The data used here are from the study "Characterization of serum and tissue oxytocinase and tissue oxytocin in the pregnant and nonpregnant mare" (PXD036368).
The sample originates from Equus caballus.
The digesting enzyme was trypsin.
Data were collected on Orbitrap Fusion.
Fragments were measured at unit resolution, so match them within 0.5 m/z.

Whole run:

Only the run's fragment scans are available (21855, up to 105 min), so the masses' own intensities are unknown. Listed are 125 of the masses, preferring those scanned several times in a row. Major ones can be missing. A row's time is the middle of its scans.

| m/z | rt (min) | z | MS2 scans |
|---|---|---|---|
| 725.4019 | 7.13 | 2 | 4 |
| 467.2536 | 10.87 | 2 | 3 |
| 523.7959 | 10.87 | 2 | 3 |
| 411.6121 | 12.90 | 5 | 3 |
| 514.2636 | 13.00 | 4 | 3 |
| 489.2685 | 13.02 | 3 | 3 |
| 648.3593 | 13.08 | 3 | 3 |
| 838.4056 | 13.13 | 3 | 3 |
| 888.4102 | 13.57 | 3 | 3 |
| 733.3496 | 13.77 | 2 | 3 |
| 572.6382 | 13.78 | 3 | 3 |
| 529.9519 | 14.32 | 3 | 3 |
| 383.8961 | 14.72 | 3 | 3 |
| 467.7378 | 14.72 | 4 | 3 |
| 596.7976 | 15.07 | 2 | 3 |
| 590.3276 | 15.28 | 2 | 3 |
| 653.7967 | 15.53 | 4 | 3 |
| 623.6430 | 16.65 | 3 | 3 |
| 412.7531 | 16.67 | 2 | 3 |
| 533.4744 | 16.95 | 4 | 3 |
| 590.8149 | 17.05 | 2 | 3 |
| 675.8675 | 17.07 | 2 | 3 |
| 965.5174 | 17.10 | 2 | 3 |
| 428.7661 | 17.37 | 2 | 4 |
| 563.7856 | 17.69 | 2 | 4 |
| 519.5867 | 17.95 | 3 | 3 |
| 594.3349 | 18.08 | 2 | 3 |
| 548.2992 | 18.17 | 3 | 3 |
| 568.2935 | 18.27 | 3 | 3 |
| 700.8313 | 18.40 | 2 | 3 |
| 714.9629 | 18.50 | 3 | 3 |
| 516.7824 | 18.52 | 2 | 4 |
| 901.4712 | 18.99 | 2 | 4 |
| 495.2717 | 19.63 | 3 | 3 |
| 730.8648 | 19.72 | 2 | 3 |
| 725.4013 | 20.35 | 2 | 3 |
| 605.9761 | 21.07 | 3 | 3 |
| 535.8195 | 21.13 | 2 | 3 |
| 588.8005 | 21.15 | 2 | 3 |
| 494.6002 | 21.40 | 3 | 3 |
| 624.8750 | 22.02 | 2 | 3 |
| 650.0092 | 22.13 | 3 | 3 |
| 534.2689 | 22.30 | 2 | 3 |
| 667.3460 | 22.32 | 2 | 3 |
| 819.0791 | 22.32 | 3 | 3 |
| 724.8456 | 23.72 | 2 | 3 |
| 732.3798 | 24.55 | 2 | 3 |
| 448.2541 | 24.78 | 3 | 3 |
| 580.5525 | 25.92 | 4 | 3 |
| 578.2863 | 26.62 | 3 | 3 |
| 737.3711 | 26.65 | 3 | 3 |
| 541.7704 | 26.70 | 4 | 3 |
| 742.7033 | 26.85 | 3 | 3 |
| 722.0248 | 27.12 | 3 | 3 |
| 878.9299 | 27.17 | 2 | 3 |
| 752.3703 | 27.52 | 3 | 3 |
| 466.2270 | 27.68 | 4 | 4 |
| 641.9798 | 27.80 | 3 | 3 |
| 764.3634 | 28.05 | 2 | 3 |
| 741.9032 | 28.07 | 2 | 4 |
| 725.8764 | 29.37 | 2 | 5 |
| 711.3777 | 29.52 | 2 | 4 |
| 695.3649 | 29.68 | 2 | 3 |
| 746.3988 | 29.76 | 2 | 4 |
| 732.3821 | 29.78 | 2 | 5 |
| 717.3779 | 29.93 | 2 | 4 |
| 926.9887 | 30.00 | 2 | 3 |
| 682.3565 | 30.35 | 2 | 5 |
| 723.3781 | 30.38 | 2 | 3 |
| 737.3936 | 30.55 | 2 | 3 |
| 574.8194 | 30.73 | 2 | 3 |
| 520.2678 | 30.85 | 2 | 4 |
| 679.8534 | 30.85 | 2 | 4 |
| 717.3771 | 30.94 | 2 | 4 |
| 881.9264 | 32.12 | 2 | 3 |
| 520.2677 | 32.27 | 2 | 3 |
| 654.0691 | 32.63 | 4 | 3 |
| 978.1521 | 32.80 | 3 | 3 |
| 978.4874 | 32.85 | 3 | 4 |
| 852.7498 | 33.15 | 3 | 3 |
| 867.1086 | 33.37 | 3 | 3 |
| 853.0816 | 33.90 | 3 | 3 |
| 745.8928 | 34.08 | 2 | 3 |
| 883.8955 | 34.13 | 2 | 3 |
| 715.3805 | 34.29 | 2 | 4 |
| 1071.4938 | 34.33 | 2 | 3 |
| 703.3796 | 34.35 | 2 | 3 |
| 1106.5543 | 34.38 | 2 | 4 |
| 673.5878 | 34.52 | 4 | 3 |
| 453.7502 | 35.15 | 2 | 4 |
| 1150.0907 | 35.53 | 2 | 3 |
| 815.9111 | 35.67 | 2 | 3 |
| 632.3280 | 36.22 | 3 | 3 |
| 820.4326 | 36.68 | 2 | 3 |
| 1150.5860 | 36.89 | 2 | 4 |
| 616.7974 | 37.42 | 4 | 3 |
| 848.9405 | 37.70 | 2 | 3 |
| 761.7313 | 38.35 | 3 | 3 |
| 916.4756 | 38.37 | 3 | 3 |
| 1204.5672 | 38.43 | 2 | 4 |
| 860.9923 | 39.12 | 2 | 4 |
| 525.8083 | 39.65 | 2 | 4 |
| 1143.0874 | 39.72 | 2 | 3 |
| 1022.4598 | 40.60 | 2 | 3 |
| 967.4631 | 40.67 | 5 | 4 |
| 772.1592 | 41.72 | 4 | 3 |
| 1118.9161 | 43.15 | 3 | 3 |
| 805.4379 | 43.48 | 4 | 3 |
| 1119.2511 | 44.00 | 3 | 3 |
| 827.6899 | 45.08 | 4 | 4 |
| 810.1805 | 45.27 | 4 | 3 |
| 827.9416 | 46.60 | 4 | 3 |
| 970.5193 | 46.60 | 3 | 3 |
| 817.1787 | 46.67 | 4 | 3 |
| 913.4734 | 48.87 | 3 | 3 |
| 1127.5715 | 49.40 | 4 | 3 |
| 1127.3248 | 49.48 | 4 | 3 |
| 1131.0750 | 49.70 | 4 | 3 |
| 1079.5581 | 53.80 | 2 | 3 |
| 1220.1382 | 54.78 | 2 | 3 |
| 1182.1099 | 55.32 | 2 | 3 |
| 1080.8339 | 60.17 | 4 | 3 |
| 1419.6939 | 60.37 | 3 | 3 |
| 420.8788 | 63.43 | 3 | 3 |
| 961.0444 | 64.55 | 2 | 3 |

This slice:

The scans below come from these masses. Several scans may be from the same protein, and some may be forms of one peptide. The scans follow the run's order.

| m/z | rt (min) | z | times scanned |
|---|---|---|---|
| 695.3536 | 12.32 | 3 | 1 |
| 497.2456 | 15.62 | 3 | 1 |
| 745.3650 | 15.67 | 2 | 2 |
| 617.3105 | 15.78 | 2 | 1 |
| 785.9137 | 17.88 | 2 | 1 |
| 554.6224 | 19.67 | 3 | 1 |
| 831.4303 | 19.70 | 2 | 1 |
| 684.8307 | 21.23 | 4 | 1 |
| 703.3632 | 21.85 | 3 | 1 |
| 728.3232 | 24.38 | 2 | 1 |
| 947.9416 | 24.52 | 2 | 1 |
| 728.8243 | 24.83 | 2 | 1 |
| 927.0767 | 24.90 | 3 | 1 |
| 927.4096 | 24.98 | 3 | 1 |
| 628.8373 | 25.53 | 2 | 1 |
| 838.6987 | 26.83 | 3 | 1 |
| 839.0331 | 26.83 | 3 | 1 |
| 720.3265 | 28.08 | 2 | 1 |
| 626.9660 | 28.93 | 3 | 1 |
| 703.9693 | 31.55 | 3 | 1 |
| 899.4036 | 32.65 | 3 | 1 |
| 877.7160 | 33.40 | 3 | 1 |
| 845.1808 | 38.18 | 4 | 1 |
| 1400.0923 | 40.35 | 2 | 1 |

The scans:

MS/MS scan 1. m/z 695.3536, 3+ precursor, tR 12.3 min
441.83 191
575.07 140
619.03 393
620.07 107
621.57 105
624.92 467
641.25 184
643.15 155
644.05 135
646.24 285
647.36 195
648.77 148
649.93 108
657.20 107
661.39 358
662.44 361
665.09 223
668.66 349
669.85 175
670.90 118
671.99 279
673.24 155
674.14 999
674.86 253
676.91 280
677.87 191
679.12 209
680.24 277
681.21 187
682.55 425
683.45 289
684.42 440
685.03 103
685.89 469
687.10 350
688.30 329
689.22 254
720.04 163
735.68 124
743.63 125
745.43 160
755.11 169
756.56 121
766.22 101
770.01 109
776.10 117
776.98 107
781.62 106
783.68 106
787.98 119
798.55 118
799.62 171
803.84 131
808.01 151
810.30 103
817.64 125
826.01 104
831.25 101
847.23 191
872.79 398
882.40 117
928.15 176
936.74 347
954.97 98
Identified fragments: y(6) = 646.24 | y(7) +V = 745.43 | y(8) +H = 882.40 | y(13)(2+) = 743.63 | y(14)(2+) +E = 808.01 | y(15)(2+) +E = 872.79 | y(16)(2+) +Q = 936.74 | y(16)(3+) = 624.92 | y(17)(3+) +L = 662.44 | b(12)(2+) = 720.04
What it could be:
1) VLQEEAEKM(+15.99)KHVAEEAAR: 0.99
Source protein: Plectin (PLEC, A0A9L0RSR0)

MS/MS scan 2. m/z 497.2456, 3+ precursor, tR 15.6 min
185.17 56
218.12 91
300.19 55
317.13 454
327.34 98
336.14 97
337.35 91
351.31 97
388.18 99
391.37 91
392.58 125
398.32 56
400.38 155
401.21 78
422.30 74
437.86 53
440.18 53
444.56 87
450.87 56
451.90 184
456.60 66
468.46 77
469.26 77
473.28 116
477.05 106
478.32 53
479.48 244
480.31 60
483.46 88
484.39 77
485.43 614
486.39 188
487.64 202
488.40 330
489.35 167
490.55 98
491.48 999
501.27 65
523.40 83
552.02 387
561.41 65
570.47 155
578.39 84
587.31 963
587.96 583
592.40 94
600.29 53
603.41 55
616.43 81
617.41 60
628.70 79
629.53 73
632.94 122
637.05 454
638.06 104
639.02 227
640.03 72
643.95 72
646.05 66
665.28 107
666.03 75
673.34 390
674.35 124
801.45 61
Identified fragments: y(3) +FGK = 351.31 | y(4) +H = 488.40 | y(6) +GA = 616.43 | y(7) +G = 673.34 | y(8) +Q = 801.45 | y(9)(2+) +T = 451.90 | y(11)(2+) +LS = 552.02 | y(12)(2+) +A = 587.31 | y(13)(2+) +V = 637.05 | y(14)(2+) +G = 665.28 | b(2) +C(+57.02)G = 218.12 | b(3) +V = 317.13 | b(4) +A = 388.18 | b(5) +L = 501.27 | b(12)(2+) = 570.47 | b(13)(2+) +F = 643.95 | b(7)-H2O(2+) = 336.14 | b(8)-H2O(2+) = 400.38 | a(5) = 473.28 | precursor-H2O(3+) = 491.48 | y(7)+i = 674.35
What it could be:
1) C(+57.02)GVALSTQGGAHFGK: 0.99
Source protein: Scavenger receptor cysteine-rich type 1 protein M130 (CD163, A0A9L0SDX4)

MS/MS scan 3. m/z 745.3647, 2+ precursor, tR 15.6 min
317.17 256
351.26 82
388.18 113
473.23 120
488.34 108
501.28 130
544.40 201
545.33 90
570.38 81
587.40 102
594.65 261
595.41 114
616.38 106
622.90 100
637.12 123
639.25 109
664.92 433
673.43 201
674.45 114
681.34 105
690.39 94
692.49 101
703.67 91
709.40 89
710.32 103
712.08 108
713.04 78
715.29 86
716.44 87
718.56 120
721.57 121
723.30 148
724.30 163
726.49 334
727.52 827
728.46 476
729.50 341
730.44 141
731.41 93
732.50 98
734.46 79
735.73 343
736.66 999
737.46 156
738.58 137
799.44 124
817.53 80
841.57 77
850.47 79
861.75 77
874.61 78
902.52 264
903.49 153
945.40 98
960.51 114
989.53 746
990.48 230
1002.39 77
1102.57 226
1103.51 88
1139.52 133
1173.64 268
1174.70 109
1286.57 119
Same neutral mass as scan 2, at another charge and at about the same time. Recurring here: that scan's b(4), b(5), y(3), y(4), y(6), y(7), y(12)(2+) and y(13)(2+).
Identified fragments: y(3) +FGK = 351.26 | y(4) +H = 488.34 | y(6) +GA = 616.38 | y(7) +G = 673.43 | y(9) +TQ = 902.52 | y(10) +S = 989.53 | y(11) +L = 1102.57 | y(12) +A = 1173.64 | y(12)(2+) = 587.40 | y(13)(2+) +V = 637.12 | b(3) +C(+57.02)GV = 317.17 | b(4) +A = 388.18 | b(5) +L = 501.28 | b(8) +STQ = 817.53 | b(9) +G = 874.61 | b(11) +GA = 1002.39 | b(12) +H = 1139.52 | b(13) +F = 1286.57 | b(8)-H2O = 799.44 | a(5) = 473.23 | b(6)-H2O or b(12)(2+) = 570.38 | precursor-H2O(2+) = 736.66 | y(7)+i = 674.45 | y(9)+i = 903.49 | y(10)+i = 990.48 | y(11)+i = 1103.51 | y(12)+i = 1174.70
What it could be:
1) C(+57.02)GVALSTQGGAHFGK: 0.99
Source protein: Scavenger receptor cysteine-rich type 1 protein M130 (CD163, A0A9L0SDX4)

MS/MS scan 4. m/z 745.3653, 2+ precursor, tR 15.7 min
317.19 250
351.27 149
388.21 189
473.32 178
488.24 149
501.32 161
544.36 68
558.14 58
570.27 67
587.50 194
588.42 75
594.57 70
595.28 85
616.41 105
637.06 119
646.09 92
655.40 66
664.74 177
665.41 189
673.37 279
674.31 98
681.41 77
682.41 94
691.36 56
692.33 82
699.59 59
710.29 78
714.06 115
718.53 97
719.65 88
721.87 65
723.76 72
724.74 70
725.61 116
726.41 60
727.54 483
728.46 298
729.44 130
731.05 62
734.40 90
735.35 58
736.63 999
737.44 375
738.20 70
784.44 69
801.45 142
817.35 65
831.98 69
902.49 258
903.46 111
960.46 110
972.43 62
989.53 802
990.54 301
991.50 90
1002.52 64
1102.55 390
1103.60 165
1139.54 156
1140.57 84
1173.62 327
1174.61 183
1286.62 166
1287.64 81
The same neutral mass as scan 2, at another charge and at about the same time. The peaks in common include scan 2's y(3), y(4), y(6), y(7), y(8), y(12)(2+), y(13)(2+) and y(14)(2+).
Identified fragments: y(3) +FGK = 351.27 | y(4) +H = 488.24 | y(6) +GA = 616.41 | y(7) +G = 673.37 | y(8) +Q = 801.45 | y(9) +T = 902.49 | y(10) +S = 989.53 | y(11) +L = 1102.55 | y(12) +A = 1173.62 | y(12)(2+) = 587.50 | y(13)(2+) +V = 637.06 | y(14)(2+) +G = 665.41 | b(3) +C(+57.02)GV = 317.19 | b(4) +A = 388.21 | b(5) +L = 501.32 | b(8) +STQ = 817.35 | b(11) +GGA = 1002.52 | b(12) +H = 1139.54 | b(13) +F = 1286.62 | y(7)-H2O = 655.40 | y(8)-NH3 = 784.44 | y(10)-NH3 = 972.43 | b(6)-H2O = 570.27 | a(5) = 473.32 | precursor-H2O(2+) = 736.63 | y(7)+i = 674.31 | y(9)+i = 903.46 | y(10)+i = 990.54 | y(11)+i = 1103.60 | b(12)+i = 1140.57 | y(12)+i = 1174.61 | b(13)+i = 1287.64
What it could be:
1) C(+57.02)GVALSTQGGAHFGK: 0.99
Source protein: Scavenger receptor cysteine-rich type 1 protein M130 (CD163, A0A9L0SDX4)

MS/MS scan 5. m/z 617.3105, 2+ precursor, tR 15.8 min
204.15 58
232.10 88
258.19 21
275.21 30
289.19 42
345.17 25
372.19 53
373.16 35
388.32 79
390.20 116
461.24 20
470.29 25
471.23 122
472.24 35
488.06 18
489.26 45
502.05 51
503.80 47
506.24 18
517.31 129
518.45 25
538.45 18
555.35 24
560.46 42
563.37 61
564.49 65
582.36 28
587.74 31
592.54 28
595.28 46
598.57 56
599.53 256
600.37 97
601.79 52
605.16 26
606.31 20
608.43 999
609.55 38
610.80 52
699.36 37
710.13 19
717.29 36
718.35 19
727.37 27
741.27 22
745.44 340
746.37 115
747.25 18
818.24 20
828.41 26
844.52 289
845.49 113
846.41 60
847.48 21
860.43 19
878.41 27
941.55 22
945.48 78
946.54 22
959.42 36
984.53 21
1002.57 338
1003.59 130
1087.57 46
Identified fragments: y(2) +QK = 275.21 | y(3) +I = 388.32 | y(4) +E = 517.31 | y(6) +EV = 745.44 | y(7) +V = 844.52 | y(8) +T = 945.48 | y(9) +G = 1002.57 | b(2) +C(+57.02)A = 232.10 | b(3) +G = 289.19 | b(4) +T = 390.20 | b(5) +V = 489.26 | b(7) +EV = 717.29 | b(8) +E = 846.41 | b(9) +I = 959.42 | b(10) +Q = 1087.57 | y(2)-NH3 = 258.19 | y(6)-H2O = 727.37 | y(9)-H2O = 984.53 | b(4)-H2O = 372.19 | b(5)-H2O = 471.23 | b(7)-H2O = 699.36 | b(8)-H2O = 828.41 | b(9)-H2O = 941.55 | a(2) = 204.15 | a(5) = 461.24 | precursor-H2O(2+) = 608.43 | b(5)-H2O+i = 472.24 | y(4)+i = 518.45 | b(7)+i = 718.35 | y(6)+i = 746.37 | y(7)+i = 845.49 | b(8)+i = 847.48 | y(8)+i = 946.54 | y(9)+i = 1003.59
What it could be:
1) C(+57.02)AGTVEVEIQK: 0.99
Source protein: Scavenger receptor cysteine-rich type 1 protein M130 (CD163, A0A9L0SDX4)

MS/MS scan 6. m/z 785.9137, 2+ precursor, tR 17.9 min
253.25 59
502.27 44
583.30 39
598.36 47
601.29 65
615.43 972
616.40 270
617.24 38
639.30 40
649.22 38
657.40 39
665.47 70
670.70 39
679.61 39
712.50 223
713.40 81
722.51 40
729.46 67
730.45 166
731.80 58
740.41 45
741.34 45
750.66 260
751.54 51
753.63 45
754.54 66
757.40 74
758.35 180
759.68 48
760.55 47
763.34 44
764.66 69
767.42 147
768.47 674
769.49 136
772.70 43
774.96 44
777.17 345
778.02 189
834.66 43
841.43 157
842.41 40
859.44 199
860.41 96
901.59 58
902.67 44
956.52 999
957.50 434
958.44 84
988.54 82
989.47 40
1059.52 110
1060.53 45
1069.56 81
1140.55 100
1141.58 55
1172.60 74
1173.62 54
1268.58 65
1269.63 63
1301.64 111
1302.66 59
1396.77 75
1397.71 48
Identified fragments: y(4) = 502.27 | y(5) +L = 615.43 | y(6) +D = 730.45 | y(7) +E = 859.44 | y(8) +E = 988.54 | y(9) +A = 1059.52 | y(10) +L = 1172.60 | y(11) +E = 1301.64 | y(12)(2+) +R = 729.46 | b(5) = 583.30 | b(6) +E = 712.50 | b(7) +E = 841.43 | b(8) +D = 956.52 | b(9) +L = 1069.56 | b(10) +A = 1140.55 | b(11) +Q = 1268.58 | b(12) +Q = 1396.77 | y(5)-NH3 = 598.36 | b(2)-NH3 = 253.25 | precursor-H2O(2+) = 777.17 | y(5)+i = 616.40 | y(7)+i = 860.41 | b(8)+i = 957.50 | y(8)+i = 989.47 | y(9)+i = 1060.53 | b(10)+i = 1141.58 | y(10)+i = 1173.62 | b(11)+i = 1269.63 | y(11)+i = 1302.66 | b(12)+i = 1397.71
What it could be:
1) LRELAEEDLAQQR: 0.99
Source protein: Plectin (PLEC, A0A9L0RSR0)

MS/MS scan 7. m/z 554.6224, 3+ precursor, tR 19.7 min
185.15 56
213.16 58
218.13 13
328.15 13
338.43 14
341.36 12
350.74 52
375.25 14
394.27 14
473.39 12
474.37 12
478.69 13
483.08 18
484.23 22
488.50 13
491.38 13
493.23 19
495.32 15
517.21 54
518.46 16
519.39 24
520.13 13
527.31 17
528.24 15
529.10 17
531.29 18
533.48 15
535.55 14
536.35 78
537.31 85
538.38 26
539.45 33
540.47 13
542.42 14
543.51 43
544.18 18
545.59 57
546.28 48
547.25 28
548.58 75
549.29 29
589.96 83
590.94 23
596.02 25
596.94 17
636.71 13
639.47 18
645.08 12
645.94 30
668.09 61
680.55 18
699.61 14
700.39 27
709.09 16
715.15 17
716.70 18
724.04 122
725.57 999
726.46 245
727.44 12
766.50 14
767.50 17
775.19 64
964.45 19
Identified fragments: y(9)(2+) = 539.45 | y(10)(2+) +T = 589.96 | y(12)(2+) +GV = 668.09 | y(13)(2+) +D = 725.57 | y(14)(2+) +V = 775.19 | y(14)(3+) = 517.21 | b(2) +LV = 213.16 | b(5) +DGV = 484.23 | a(2) = 185.15
What it could be:
1) LVDGVTEC(+57.02)SGRLEVK: 0.99
Source protein: Scavenger receptor cysteine-rich type 1 protein M130 (CD163, A0A9L0SDX4)

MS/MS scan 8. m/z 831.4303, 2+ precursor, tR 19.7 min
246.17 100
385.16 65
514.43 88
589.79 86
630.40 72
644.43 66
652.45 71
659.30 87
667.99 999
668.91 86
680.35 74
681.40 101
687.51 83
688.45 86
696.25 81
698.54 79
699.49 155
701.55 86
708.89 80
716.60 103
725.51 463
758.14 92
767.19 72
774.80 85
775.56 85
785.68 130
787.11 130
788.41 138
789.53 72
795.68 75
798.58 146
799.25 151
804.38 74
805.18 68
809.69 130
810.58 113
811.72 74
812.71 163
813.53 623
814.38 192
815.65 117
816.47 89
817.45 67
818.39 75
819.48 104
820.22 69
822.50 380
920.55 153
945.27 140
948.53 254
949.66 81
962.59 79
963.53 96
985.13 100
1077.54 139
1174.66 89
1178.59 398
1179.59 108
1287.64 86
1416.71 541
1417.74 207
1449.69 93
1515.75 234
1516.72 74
Same neutral mass as scan 7, at another charge and at about the same time. Recurring here: that scan's y(10)(2+), y(12)(2+), y(13)(2+) and y(14)(2+).
Identified fragments: y(2) +VK = 246.17 | y(5) +RLE = 644.43 | y(6) +G = 701.55 | y(7) +S = 788.41 | y(8) +C(+57.02) = 948.53 | y(9) +E = 1077.54 | y(10) +T = 1178.59 | y(10)(2+) = 589.79 | y(12)(2+) +GV = 667.99 | y(13) +D = 1449.69 | y(13)(2+) = 725.51 | y(14)(2+) +V = 774.80 | b(4) = 385.16 | b(11) = 1174.66 | b(12) +L = 1287.64 | b(13) +E = 1416.71 | b(13)(2+) = 708.89 | b(14) +V = 1515.75 | y(11)-H2O(2+) = 630.40 | precursor-H2O(2+) = 822.50 | y(7)+i = 789.53 | y(8)+i = 949.66 | y(10)+i = 1179.59 | b(13)+i = 1417.74 | b(14)+i = 1516.72
What it could be:
1) LVDGVTEC(+57.02)SGRLEVK: 0.99
Source protein: Scavenger receptor cysteine-rich type 1 protein M130 (CD163, A0A9L0SDX4)

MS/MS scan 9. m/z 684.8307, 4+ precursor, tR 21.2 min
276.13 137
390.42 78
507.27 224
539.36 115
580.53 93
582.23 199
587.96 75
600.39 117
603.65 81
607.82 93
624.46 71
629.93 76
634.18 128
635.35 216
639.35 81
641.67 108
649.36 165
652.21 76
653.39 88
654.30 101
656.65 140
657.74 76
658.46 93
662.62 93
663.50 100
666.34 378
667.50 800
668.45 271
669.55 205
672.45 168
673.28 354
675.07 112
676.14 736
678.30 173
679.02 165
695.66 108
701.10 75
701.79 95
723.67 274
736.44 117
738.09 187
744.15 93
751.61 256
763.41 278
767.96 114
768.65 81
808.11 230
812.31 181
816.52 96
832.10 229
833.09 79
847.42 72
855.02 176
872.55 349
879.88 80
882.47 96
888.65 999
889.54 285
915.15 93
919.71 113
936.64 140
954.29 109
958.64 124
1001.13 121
Identified fragments: y(4) = 507.27 | y(5) +Q = 635.35 | y(6) +T = 736.44 | y(15)(2+) = 919.71 | b(9)(2+) = 587.96 | b(12)(2+) +AQQ = 751.61 | b(13)(2+) +L = 808.11 | b(14)(2+) +E = 872.55 | b(15)(2+) +Q = 936.64 | b(16)(2+) +E = 1001.13 | y(7)-H2O = 847.42 | y(11)-H2O(2+) = 673.28 | b(5)-H2O = 624.46 | b(7)-NH3 = 882.47
What it could be:
1) RLQEDKEQM(+15.99)AQQLEQETQGFQR: 0.99
Source protein: Plectin (PLEC, A0A9L0RSR0)

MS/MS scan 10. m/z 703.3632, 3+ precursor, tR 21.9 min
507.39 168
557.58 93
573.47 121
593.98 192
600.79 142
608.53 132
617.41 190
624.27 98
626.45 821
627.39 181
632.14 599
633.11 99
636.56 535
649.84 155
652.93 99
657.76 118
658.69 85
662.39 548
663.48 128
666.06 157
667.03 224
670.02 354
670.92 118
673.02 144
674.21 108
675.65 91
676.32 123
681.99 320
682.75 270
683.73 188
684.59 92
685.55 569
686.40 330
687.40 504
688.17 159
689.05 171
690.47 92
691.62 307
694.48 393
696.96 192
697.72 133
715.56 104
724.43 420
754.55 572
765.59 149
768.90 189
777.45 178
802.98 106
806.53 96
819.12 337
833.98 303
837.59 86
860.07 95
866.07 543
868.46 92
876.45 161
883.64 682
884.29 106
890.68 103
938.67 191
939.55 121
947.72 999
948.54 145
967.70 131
Identified fragments: y(10)(2+) = 600.79 | y(11)(2+) +A = 636.56 | y(13)(2+) +HV = 754.55 | y(14)(2+) +E = 819.12 | y(15)(2+) +E = 883.64 | y(16)(2+) +Q = 947.72 | y(16)(3+) = 632.14 | y(17)(3+) +L = 670.02 | b(14)(2+) = 802.98 | b(17)(2+) +EAE = 967.70
What it could be:
1) TLQEEHVAVAQLREEAER: 0.99
Source protein: Plectin (PLEC, A0A9L0RSR0)

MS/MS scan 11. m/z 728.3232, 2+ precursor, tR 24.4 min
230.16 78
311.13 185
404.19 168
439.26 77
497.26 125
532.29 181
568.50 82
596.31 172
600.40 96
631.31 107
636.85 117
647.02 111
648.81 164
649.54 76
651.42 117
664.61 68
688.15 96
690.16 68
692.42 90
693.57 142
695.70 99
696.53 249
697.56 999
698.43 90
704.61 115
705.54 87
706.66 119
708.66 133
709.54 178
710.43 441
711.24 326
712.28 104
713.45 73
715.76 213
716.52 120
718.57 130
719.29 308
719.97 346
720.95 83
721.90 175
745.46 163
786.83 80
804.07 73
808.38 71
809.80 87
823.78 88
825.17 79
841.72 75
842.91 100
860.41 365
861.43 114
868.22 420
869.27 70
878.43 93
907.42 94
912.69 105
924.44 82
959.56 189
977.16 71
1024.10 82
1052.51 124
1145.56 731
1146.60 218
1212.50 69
Identified fragments: y(3) +C(+57.02)PK = 404.19 | y(4) +Q = 532.29 | y(5) +V = 631.31 | y(6) +N = 745.46 | y(7) +D = 860.41 | y(8) +V = 959.56 | y(9) +W = 1145.56 | y(10)(2+) +M(+15.99) = 647.02 | b(2) +YM(+15.99) = 311.13 | b(3) +W = 497.26 | b(4) +V = 596.31 | b(7) +DNV = 924.44 | b(8) +Q = 1052.51 | b(9) +C(+57.02) = 1212.50 | b(6)-NH3 = 808.38 | b(7)-NH3 = 907.42 | precursor-H2O(2+) = 719.29 | y(7)+i = 861.43 | y(9)+i = 1146.60
What it could be:
1) YM(+15.99)WVDNVQC(+57.02)PK: 0.99
Source protein: Scavenger receptor cysteine-rich type 1 protein M130 (CD163, A0A9L0SDX4)

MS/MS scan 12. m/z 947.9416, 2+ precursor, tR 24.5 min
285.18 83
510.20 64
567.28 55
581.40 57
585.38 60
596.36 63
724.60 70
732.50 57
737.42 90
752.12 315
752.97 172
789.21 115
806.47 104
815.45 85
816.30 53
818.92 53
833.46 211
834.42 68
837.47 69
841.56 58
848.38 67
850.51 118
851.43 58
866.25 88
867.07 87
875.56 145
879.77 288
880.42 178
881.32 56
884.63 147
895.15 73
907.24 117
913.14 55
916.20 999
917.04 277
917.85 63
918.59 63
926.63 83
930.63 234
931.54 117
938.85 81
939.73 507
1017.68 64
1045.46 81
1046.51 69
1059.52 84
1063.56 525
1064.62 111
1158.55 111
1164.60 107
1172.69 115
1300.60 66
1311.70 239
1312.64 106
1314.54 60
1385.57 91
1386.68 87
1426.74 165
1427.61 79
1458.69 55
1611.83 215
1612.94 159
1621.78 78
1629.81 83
Identified fragments: y(8) = 1045.46 | y(9) +I = 1158.55 | y(11) +GV = 1314.54 | y(12) +A = 1385.57 | y(14) +ED = 1629.81 | y(14)(2+) = 815.45 | y(15)(2+) +K = 879.77 | b(4) = 510.20 | b(5) +A = 581.40 | b(7) +GV = 737.42 | b(8) +I = 850.51 | y(14)-H2O = 1611.83 | y(14)-H2O(2+) = 806.47 | b(8)-NH3 = 833.46 | b(13)-H2O(2+) = 752.12 | precursor-H2O(2+) = 938.85 | b(8)-NH3+i = 834.42 | b(8)+i = 851.43 | y(8)+i = 1046.51 | y(12)+i = 1386.68 | y(14)-H2O+i = 1612.94
What it could be:
1) HKEDAGVIC(+57.02)SEFM(+15.99)SLR: 0.90
Source protein: Scavenger receptor cysteine-rich type 1 protein M130 (CD163, A0A9L0SDX4)

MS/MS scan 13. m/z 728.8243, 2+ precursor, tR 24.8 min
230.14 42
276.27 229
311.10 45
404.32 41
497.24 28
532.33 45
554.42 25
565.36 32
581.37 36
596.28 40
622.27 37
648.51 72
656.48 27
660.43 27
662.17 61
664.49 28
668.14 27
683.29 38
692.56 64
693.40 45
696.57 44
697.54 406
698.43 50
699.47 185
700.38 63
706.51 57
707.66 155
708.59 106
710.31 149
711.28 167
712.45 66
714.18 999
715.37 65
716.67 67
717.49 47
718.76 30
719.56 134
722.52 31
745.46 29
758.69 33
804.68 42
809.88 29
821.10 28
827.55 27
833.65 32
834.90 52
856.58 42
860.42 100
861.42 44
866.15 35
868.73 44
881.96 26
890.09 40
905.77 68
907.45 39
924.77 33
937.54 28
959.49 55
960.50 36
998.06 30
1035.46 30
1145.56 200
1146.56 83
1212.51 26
Identified fragments: y(3) +C(+57.02)PK = 404.32 | y(4) +Q = 532.33 | y(6) +NV = 745.46 | y(7) +D = 860.42 | y(8) +V = 959.49 | y(9) +W = 1145.56 | b(2) +YM(+15.99) = 311.10 | b(3) +W = 497.24 | b(4) +V = 596.28 | b(5) +D = 711.28 | b(9) = 1212.51 | b(7)-NH3 = 907.45 | b(8)-NH3 = 1035.46 | precursor-H2O(2+) = 719.56 | b(5)+i = 712.45 | y(7)+i = 861.42 | y(8)+i = 960.50 | y(9)+i = 1146.56
What it could be:
1) YM(+15.99)WVDNVQC(+57.02)PK via the M+1 peak: 0.99
Source protein: Scavenger receptor cysteine-rich type 1 protein M130 (CD163, A0A9L0SDX4)

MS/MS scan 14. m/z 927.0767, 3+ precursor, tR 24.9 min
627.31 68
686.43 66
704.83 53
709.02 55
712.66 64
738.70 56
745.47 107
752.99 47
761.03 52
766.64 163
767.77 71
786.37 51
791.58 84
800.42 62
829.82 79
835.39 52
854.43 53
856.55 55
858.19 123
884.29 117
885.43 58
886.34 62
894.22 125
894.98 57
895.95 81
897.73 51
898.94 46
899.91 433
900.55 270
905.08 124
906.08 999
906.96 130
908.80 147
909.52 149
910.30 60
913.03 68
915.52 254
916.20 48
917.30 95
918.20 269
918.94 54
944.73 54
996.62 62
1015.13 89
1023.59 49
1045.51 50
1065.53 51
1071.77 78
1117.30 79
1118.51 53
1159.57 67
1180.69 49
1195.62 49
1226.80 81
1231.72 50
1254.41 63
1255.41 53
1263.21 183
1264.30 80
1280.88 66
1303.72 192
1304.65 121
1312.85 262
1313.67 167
Identified fragments: y(5) = 627.31 | y(9) = 1045.51 | y(10) +N = 1159.57 | y(12)(2+) +VL = 686.43 | y(14)(2+) +LD = 800.42 | y(15)(2+) +D = 858.19 | y(16)(2+) +D = 915.52 | y(18)(2+) +KA = 1015.13 | y(23)(3+) = 884.29 | b(9) = 1065.53 | b(12)(2+) +DLD = 704.83 | b(22)(2+) = 1263.21 | b(23)(2+) +V = 1312.85 | b(13)-H2O(2+) = 745.47 | b(23)-H2O(2+) = 1303.72
What it could be:
1) EM(+15.99)NSC(+57.02)LKADDLDVLNSSEDRSEVH: 0.90
Source protein: Scavenger receptor cysteine-rich type 1 protein M130 (CD163, A0A9L0SDX4)

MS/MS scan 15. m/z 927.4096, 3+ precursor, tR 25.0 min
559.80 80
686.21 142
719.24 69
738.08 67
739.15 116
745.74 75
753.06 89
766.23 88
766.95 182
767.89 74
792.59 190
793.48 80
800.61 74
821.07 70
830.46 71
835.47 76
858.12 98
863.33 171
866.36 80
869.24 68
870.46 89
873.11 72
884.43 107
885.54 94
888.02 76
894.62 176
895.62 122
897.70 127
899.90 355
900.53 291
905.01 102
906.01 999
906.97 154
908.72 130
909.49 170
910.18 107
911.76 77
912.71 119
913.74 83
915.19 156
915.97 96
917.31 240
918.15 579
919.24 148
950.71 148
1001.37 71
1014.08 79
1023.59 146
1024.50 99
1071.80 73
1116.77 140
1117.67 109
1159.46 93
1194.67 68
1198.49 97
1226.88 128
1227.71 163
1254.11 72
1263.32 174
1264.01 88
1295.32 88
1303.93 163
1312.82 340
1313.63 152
Identified fragments: y(10) = 1159.46 | y(12)(2+) +VL = 686.21 | y(14)(2+) +LD = 800.61 | y(15)(2+) +D = 858.12 | y(19)(2+) = 1071.80 | b(16)(2+) = 911.76 | b(21)(2+) = 1198.49 | b(22)(2+) +E = 1263.32 | b(23)(2+) +V = 1312.82 | b(22)-H2O(2+) = 1254.11
What it could be:
1) EM(+15.99)NSC(+57.02)LKADDLDVLNSSEDRSEVH via the M+1 peak: 0.70
Source protein: Scavenger receptor cysteine-rich type 1 protein M130 (CD163, A0A9L0SDX4), if the peptide is right

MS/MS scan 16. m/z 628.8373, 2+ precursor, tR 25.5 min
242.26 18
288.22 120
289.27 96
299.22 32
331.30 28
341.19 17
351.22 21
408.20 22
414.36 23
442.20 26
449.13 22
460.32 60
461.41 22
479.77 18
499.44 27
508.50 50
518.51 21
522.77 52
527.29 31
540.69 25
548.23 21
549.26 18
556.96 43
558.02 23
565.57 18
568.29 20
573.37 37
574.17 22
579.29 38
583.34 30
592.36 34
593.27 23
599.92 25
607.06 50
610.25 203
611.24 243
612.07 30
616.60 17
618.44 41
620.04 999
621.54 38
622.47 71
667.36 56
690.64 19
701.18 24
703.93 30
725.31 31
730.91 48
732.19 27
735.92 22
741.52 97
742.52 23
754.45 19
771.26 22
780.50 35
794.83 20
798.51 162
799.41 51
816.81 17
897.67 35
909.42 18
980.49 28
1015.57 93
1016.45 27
Identified fragments: y(3) +ALK = 331.30 | y(4) +E = 460.32 | y(5) +L = 573.37 | y(7) +PA = 741.52 | y(8) +G = 798.51 | y(10) +GC(+57.02) = 1015.57 | b(3) +QLG = 299.22 | b(7)-NH3 = 667.36 | b(9)-NH3 = 909.42 | b(10)-NH3 = 980.49 | precursor-H2O(2+) = 620.04 | y(4)+i = 461.41 | y(7)+i = 742.52 | y(8)+i = 799.41 | y(10)+i = 1016.45
What it could be:
1) QLGC(+57.02)GPALEALK: 0.99
Source protein: Scavenger receptor cysteine-rich type 1 protein M130 (CD163, A0A9L0SDX4)

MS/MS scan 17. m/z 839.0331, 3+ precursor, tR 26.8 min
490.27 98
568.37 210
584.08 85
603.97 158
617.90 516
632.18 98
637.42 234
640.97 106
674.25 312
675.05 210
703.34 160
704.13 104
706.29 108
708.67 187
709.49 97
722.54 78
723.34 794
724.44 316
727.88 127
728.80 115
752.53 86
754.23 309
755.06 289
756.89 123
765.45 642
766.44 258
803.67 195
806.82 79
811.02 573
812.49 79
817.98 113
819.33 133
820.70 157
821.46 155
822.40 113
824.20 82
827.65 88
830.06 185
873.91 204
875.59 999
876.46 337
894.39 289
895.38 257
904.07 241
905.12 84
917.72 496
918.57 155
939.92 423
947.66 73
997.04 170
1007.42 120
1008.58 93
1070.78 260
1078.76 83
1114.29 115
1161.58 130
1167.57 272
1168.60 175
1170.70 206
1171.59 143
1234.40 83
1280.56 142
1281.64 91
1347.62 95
Identified fragments: y(5) = 637.42 | y(7) +GA = 765.45 | y(8) +E = 894.39 | y(9) +L = 1007.42 | y(10) +C(+57.02) = 1167.57 | y(11)(2+) +I = 640.97 | b(8)(2+) = 490.27 | b(10)(2+) +VG = 568.37 | b(11)(2+) +V = 617.90 | b(12) +I = 1347.62 | b(12)(2+) = 674.25 | b(13)(2+) +C(+57.02) = 754.23 | b(14)(2+) +L = 811.02 | b(15)(2+) +E = 875.59 | b(16)(2+) +G = 904.07 | b(18)(2+) +AD = 997.04 | b(19)(2+) +M(+15.99) = 1070.78 | b(20)(2+) +S = 1114.29 | b(21)(2+) +L = 1170.70 | b(21)-H2O(2+) = 1161.58 | y(7)+i = 766.44 | y(9)+i = 1008.58 | y(10)+i = 1168.60
What it could be:
1) HNC(+57.02)DHAEDVGVIC(+57.02)LEGADM(+15.99)SLR via the M+1 peak: 0.99
Source protein: Scavenger receptor cysteine-rich type 1 protein M130 (CD163, A0A9L0SDX4)

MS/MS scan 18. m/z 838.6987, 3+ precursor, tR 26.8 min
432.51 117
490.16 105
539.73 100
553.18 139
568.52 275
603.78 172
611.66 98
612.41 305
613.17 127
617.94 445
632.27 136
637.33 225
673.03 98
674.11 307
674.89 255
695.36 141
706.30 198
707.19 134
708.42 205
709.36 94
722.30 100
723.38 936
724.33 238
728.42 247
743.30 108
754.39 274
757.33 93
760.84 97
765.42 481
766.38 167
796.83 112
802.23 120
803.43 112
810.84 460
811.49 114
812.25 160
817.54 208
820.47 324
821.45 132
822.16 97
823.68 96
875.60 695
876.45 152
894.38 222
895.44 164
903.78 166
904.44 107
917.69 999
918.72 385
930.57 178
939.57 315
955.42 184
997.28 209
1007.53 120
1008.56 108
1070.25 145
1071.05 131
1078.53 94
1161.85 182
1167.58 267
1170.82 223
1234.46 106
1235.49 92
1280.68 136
Identified fragments: y(5) = 637.33 | y(6) +A = 708.42 | y(7) +G = 765.42 | y(8) +E = 894.38 | y(9) +L = 1007.53 | y(10) +C(+57.02) = 1167.58 | y(11) +I = 1280.68 | b(9) = 1078.53 | b(9)(2+) = 539.73 | b(10)(2+) +G = 568.52 | b(11) +V = 1234.46 | b(11)(2+) = 617.94 | b(12)(2+) +I = 674.11 | b(13)(2+) +C(+57.02) = 754.39 | b(14)(2+) +L = 810.84 | b(15)(2+) +E = 875.60 | b(17)(2+) +GA = 939.57 | b(18)(2+) +D = 997.28 | b(21)(2+) +M(+15.99)SL = 1170.82 | b(17)-H2O(2+) = 930.57 | y(6)+i = 709.36 | y(7)+i = 766.38 | y(8)+i = 895.44 | b(11)+i = 1235.49
What it could be:
1) HNC(+57.02)DHAEDVGVIC(+57.02)LEGADM(+15.99)SLR: 0.99
Source protein: Scavenger receptor cysteine-rich type 1 protein M130 (CD163, A0A9L0SDX4)

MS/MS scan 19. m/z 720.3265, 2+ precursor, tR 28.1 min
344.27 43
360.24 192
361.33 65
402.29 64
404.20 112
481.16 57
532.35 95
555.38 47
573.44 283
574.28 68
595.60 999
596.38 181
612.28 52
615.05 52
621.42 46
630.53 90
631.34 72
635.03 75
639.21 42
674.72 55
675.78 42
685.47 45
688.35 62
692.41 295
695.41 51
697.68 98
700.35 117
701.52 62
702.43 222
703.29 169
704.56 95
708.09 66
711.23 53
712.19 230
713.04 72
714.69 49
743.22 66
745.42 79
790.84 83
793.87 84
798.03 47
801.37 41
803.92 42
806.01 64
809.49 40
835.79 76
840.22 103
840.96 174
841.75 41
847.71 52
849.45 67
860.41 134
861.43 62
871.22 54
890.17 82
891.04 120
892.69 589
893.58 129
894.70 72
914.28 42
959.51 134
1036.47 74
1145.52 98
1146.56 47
Compared with scan 11, the neutral mass is about 15.99 Da lighter. The peaks in common include scan 11's y(3), y(4), y(6), y(7), y(8) and y(9). Shifted by that mass: that scan's b(3) to 481.16, b(8) to 1036.47.
Identified fragments: y(3) +C(+57.02)PK = 404.20 | y(4) +Q = 532.35 | y(6) +NV = 745.42 | y(7) +D = 860.41 | y(8) +V = 959.51 | y(9) +W = 1145.52 | y(9)(2+) = 573.44 | b(3) +YMW = 481.16 | b(5) +VD = 695.41 | b(8) +NVQ = 1036.47 | y(7)+i = 861.43 | y(9)+i = 1146.56
What it could be:
1) YMWVDNVQC(+57.02)PK: 0.99
Source protein: Scavenger receptor cysteine-rich type 1 protein M130 (CD163, A0A9L0SDX4)

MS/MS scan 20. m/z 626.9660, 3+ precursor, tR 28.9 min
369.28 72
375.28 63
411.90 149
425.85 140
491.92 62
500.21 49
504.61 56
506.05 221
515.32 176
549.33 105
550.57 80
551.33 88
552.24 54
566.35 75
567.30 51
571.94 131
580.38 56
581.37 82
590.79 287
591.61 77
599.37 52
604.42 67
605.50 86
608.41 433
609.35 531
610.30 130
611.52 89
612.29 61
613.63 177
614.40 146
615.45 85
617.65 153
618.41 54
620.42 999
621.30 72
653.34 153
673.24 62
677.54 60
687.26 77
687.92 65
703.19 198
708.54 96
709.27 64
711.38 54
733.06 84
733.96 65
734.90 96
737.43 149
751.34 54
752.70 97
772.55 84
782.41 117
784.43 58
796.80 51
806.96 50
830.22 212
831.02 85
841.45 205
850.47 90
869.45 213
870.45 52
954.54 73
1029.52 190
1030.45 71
Against scan 12, the neutral mass is about 15.99 Da lighter. Shared peaks include scan 12's b(7) and b(8). Moved by the same mass: scan 12's y(8) to 1029.52.
Identified fragments: y(3) +SLR = 375.28 | y(5) +FM = 653.34 | y(6) +E = 782.41 | y(7) +S = 869.45 | y(8) +C(+57.02) = 1029.52 | y(8)(2+) = 515.32 | y(9)(2+) +I = 571.94 | b(7) = 737.43 | b(7)(2+) = 369.28 | b(8) +I = 850.47 | b(8)(2+) = 425.85 | b(9)(2+) +C(+57.02) = 506.05 | b(10)(2+) +S = 549.33 | b(12)(2+) +EF = 687.26 | b(5) or y(15)(3+) = 581.37 | y(7)+i = 870.45 | y(8)+i = 1030.45
What it could be:
1) HKEDAGVIC(+57.02)SEFMSLR: 0.99
Source protein: Scavenger receptor cysteine-rich type 1 protein M130 (CD163, A0A9L0SDX4)

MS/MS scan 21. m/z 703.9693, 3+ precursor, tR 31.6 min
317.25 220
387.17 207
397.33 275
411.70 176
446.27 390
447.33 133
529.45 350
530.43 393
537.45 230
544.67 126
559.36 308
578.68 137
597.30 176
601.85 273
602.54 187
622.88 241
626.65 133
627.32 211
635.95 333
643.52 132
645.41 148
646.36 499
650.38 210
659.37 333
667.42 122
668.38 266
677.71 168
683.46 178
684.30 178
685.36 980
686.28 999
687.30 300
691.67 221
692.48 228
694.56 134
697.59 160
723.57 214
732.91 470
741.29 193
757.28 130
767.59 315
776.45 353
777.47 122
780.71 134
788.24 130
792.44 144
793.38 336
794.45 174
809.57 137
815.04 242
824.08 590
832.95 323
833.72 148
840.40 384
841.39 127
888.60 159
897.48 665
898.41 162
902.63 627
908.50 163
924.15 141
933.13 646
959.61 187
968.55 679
Identified fragments: y(3) +AAR = 317.25 | y(4) +E = 446.27 | y(5) +L = 559.36 | y(6) +S = 646.36 | y(7) +F = 793.38 | y(7)(2+) = 397.33 | y(8) +D = 908.50 | y(11)(2+) +C(+57.02)DS = 635.95 | y(12)(2+) +V = 685.36 | y(14)(2+) +GS = 757.28 | b(5) = 597.30 | b(7) +GS = 741.29 | b(8) +V = 840.40 | b(11)(2+) +C(+57.02)DS = 601.85 | b(12)(2+) +D = 659.37 | b(13)(2+) +F = 732.91 | b(14)(2+) +S = 776.45 | b(15)(2+) +L = 832.95 | b(16)(2+) +E = 897.48 | b(17)(2+) +A = 933.13 | b(18)(2+) +A = 968.55 | b(12)-H2O(2+) = 650.38 | b(18)-H2O(2+) = 959.61 | y(4)+i = 447.33 | y(7)+i = 794.45 | b(8)+i = 841.39
What it could be:
1) HGDTWGSVC(+57.02)DSDFSLEAAR: 0.99
Source protein: Scavenger receptor cysteine-rich type 1 protein M130 (CD163, A0A9L0SDX4)

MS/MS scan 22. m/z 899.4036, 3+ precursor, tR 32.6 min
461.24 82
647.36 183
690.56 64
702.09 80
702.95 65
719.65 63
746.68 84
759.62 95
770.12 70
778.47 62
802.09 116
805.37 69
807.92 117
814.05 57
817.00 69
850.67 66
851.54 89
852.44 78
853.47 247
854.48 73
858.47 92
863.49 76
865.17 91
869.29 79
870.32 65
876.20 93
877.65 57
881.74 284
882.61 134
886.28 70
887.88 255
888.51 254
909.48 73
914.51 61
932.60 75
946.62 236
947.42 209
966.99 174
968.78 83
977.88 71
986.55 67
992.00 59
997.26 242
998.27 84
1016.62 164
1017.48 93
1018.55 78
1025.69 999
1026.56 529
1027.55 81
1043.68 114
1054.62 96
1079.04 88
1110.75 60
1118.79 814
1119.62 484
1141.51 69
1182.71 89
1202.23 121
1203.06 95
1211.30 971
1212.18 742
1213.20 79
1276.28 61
Identified fragments: y(8) = 914.51 | y(10) +NI = 1141.51 | y(12)(2+) +NF = 702.09 | y(13)(2+) +D = 759.62 | y(14)(2+) +D = 817.00 | y(16)(2+) +VC(+57.02) = 946.62 | y(17)(2+) +T = 997.26 | y(18)(2+) +G = 1025.69 | y(19)(2+) +W = 1118.79 | y(20)(2+) +Q = 1182.71 | y(21)(2+) +G = 1211.30 | b(4) = 461.24 | b(5) +W = 647.36 | b(7) +GT = 805.37 | b(13)(2+) = 778.47 | y(18)-H2O(2+) = 1016.62 | y(21)-H2O(2+) = 1202.23 | y(21)(3+) or y(14)-H2O(2+) = 807.92
What it could be:
1) FQGQWGTVC(+57.02)DDNFNINHASVVC(+57.02)K: 0.99
Source protein: Scavenger receptor cysteine-rich type 1 protein M130 (CD163, A0A9L0SDX4)

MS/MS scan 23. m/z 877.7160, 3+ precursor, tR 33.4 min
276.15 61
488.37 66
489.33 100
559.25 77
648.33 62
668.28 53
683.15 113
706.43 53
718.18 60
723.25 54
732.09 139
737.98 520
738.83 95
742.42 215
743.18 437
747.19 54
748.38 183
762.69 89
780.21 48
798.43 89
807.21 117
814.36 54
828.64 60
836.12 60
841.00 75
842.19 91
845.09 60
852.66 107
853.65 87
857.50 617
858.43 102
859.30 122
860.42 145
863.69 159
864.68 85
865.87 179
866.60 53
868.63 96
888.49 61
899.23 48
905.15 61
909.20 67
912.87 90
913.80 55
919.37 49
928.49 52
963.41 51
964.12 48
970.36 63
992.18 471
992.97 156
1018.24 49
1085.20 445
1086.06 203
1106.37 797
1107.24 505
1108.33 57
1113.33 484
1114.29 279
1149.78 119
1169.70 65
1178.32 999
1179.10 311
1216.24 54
Identified fragments: y(9)(2+) = 489.33 | y(15)(2+) = 863.69 | y(16)(2+) +V = 912.87 | y(17)(2+) +T = 963.41 | y(18)(2+) +G = 992.18 | y(19)(2+) +W = 1085.20 | y(20)(2+) +E = 1149.78 | y(21)(2+) +G = 1178.32 | b(2) +FQ = 276.15 | b(20)(2+) = 1113.33 | y(5)-NH3 = 559.25
What it could be:
1) FQGEWGTVC(+57.02)DDGWDSKDAAVVC(+57.02)K via the M+1 peak: 0.99
Source protein: Scavenger receptor cysteine-rich type 1 protein M130 (CD163, A0A9L0SDX4)

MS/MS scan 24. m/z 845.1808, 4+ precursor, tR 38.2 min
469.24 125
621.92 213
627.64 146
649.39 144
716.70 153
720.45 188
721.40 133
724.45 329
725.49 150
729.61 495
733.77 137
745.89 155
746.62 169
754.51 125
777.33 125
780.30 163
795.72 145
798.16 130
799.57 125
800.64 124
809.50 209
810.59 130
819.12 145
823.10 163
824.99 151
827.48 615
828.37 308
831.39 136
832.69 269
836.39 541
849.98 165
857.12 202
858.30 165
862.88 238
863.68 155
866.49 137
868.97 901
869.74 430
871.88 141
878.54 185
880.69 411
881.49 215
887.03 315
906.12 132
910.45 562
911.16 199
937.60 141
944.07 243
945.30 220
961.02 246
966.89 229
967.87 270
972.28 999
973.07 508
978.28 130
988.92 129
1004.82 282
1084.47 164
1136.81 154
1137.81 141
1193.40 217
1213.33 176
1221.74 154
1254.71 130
Identified fragments: y(6) = 649.39 | y(7) +A = 720.45 | y(9) +SA = 878.54 | y(18)(2+) = 961.02 | b(13)(2+) = 729.61 | b(20)(2+) = 1136.81 | b(25)(3+) = 910.45 | b(7)-H2O = 724.45 | b(16)(2+) or b(24)(3+) = 887.03 | b(7)-H2O+i = 725.49
What it could be:
1) GIEILTDM(+15.99)SRPVELSDRETLLN(+0.98)SAATSLNSK: 0.20
2) GIEILTDM(+15.99)SRPVELSDR(+0.98)ETLLNSAATSLNSK: 0.15
Source protein: T-complex protein 1 subunit delta (CCT4, F6Z6Q7), if the peptide is right

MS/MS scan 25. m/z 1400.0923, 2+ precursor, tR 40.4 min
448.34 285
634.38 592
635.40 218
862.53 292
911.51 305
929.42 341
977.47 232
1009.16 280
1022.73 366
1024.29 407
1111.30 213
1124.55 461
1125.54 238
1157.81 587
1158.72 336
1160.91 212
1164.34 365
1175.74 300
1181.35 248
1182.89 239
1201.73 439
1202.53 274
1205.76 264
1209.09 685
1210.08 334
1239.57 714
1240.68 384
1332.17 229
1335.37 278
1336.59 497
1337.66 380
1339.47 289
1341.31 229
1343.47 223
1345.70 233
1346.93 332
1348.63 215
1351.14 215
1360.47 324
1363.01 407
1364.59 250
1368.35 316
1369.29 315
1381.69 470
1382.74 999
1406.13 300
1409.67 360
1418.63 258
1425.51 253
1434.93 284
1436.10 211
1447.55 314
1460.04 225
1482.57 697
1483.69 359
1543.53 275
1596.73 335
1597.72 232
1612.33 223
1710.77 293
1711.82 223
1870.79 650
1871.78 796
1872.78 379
Identified fragments: y(3) +IC(+57.02)R = 448.34 | y(5) +SV = 634.38 | y(7) +EV = 862.53 | y(8) +D = 977.47 | y(9) +M(+15.99) = 1124.55 | y(10) +D = 1239.57 | y(11) +W = 1425.51 | y(12) +G = 1482.57 | y(13) +N = 1596.73 | y(14) +N = 1710.77 | y(15) +C(+57.02) = 1870.79 | y(19)(2+) = 1157.81 | b(8) = 929.42 | b(8)-H2O = 911.51 | y(5)+i = 635.40 | y(9)+i = 1125.54 | y(10)+i = 1240.68 | y(12)+i = 1483.69 | y(13)+i = 1597.72 | y(14)+i = 1711.82 | y(15)+i = 1871.78
What it could be:
1) VQEEWGTVC(+57.02)NNGWDM(+15.99)DEVSVIC(+57.02)R: 0.99
Source protein: Scavenger receptor cysteine-rich type 1 protein M130 (CD163, A0A9L0SDX4)

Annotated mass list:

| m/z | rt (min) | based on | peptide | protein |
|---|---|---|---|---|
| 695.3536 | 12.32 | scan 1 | VLQEEAEKM(+15.99)KHVAEEAAR | PLEC |
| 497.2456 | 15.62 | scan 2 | C(+57.02)GVALSTQGGAHFGK | CD163 |
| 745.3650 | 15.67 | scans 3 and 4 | C(+57.02)GVALSTQGGAHFGK | CD163 |
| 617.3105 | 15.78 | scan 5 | C(+57.02)AGTVEVEIQK | CD163 |
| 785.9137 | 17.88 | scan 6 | LRELAEEDLAQQR | PLEC |
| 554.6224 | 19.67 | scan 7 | LVDGVTEC(+57.02)SGRLEVK | CD163 |
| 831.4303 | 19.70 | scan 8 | LVDGVTEC(+57.02)SGRLEVK | CD163 |
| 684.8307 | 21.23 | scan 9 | RLQEDKEQM(+15.99)AQQLEQETQGFQR | PLEC |
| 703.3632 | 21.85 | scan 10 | TLQEEHVAVAQLREEAER | PLEC |
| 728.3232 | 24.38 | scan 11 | YM(+15.99)WVDNVQC(+57.02)PK | CD163 |
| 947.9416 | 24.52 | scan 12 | HKEDAGVIC(+57.02)SEFM(+15.99)SLR | CD163 |
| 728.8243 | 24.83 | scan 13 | YM(+15.99)WVDNVQC(+57.02)PK via the M+1 peak | CD163 |
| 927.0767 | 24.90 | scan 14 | EM(+15.99)NSC(+57.02)LKADDLDVLNSSEDRSEVH | CD163 |
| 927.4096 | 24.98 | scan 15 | EM(+15.99)NSC(+57.02)LKADDLDVLNSSEDRSEVH via the M+1 peak (uncertain) | CD163, if the peptide is right |
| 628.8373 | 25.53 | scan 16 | QLGC(+57.02)GPALEALK | CD163 |
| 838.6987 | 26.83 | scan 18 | HNC(+57.02)DHAEDVGVIC(+57.02)LEGADM(+15.99)SLR | CD163 |
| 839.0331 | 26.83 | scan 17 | HNC(+57.02)DHAEDVGVIC(+57.02)LEGADM(+15.99)SLR via the M+1 peak | CD163 |
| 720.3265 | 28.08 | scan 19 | YMWVDNVQC(+57.02)PK | CD163 |
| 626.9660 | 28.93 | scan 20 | HKEDAGVIC(+57.02)SEFMSLR | CD163 |
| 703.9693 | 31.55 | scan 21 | HGDTWGSVC(+57.02)DSDFSLEAAR | CD163 |
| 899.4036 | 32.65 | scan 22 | FQGQWGTVC(+57.02)DDNFNINHASVVC(+57.02)K | CD163 |
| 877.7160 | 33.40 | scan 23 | FQGEWGTVC(+57.02)DDGWDSKDAAVVC(+57.02)K via the M+1 peak | CD163 |
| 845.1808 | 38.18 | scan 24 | GIEILTDM(+15.99)SRPVELSDRETLLN(+0.98)SAATSLNSK (only a guess) | CCT4, if the peptide is right |
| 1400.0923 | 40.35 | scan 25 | VQEEWGTVC(+57.02)NNGWDM(+15.99)DEVSVIC(+57.02)R | CD163 |

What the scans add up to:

- Scans 1, 6, 9 and 10: 4 peptides of Plectin (PLEC, A0A9L0RSR0). These scans cover residues 1825-1842, 2495-2512, 2523-2535 and 2575-2596 of its 4777 residues.
- Scans 2, 3, 4, 5, 7, 8, 11, 12, 13, 14, 16, 17, 18, 19, 20, 21, 22, 23 and 25: 12 peptides of Scavenger receptor cysteine-rich type 1 protein M130 (CD163, A0A9L0SDX4). These scans cover residues 91-113, 198-220, 268-327, 404-414, 517-535, 648-662, 832-847, 909-919, 991-1002 and 1113-1136 of its 1136 residues. Scan 15 may belong here too.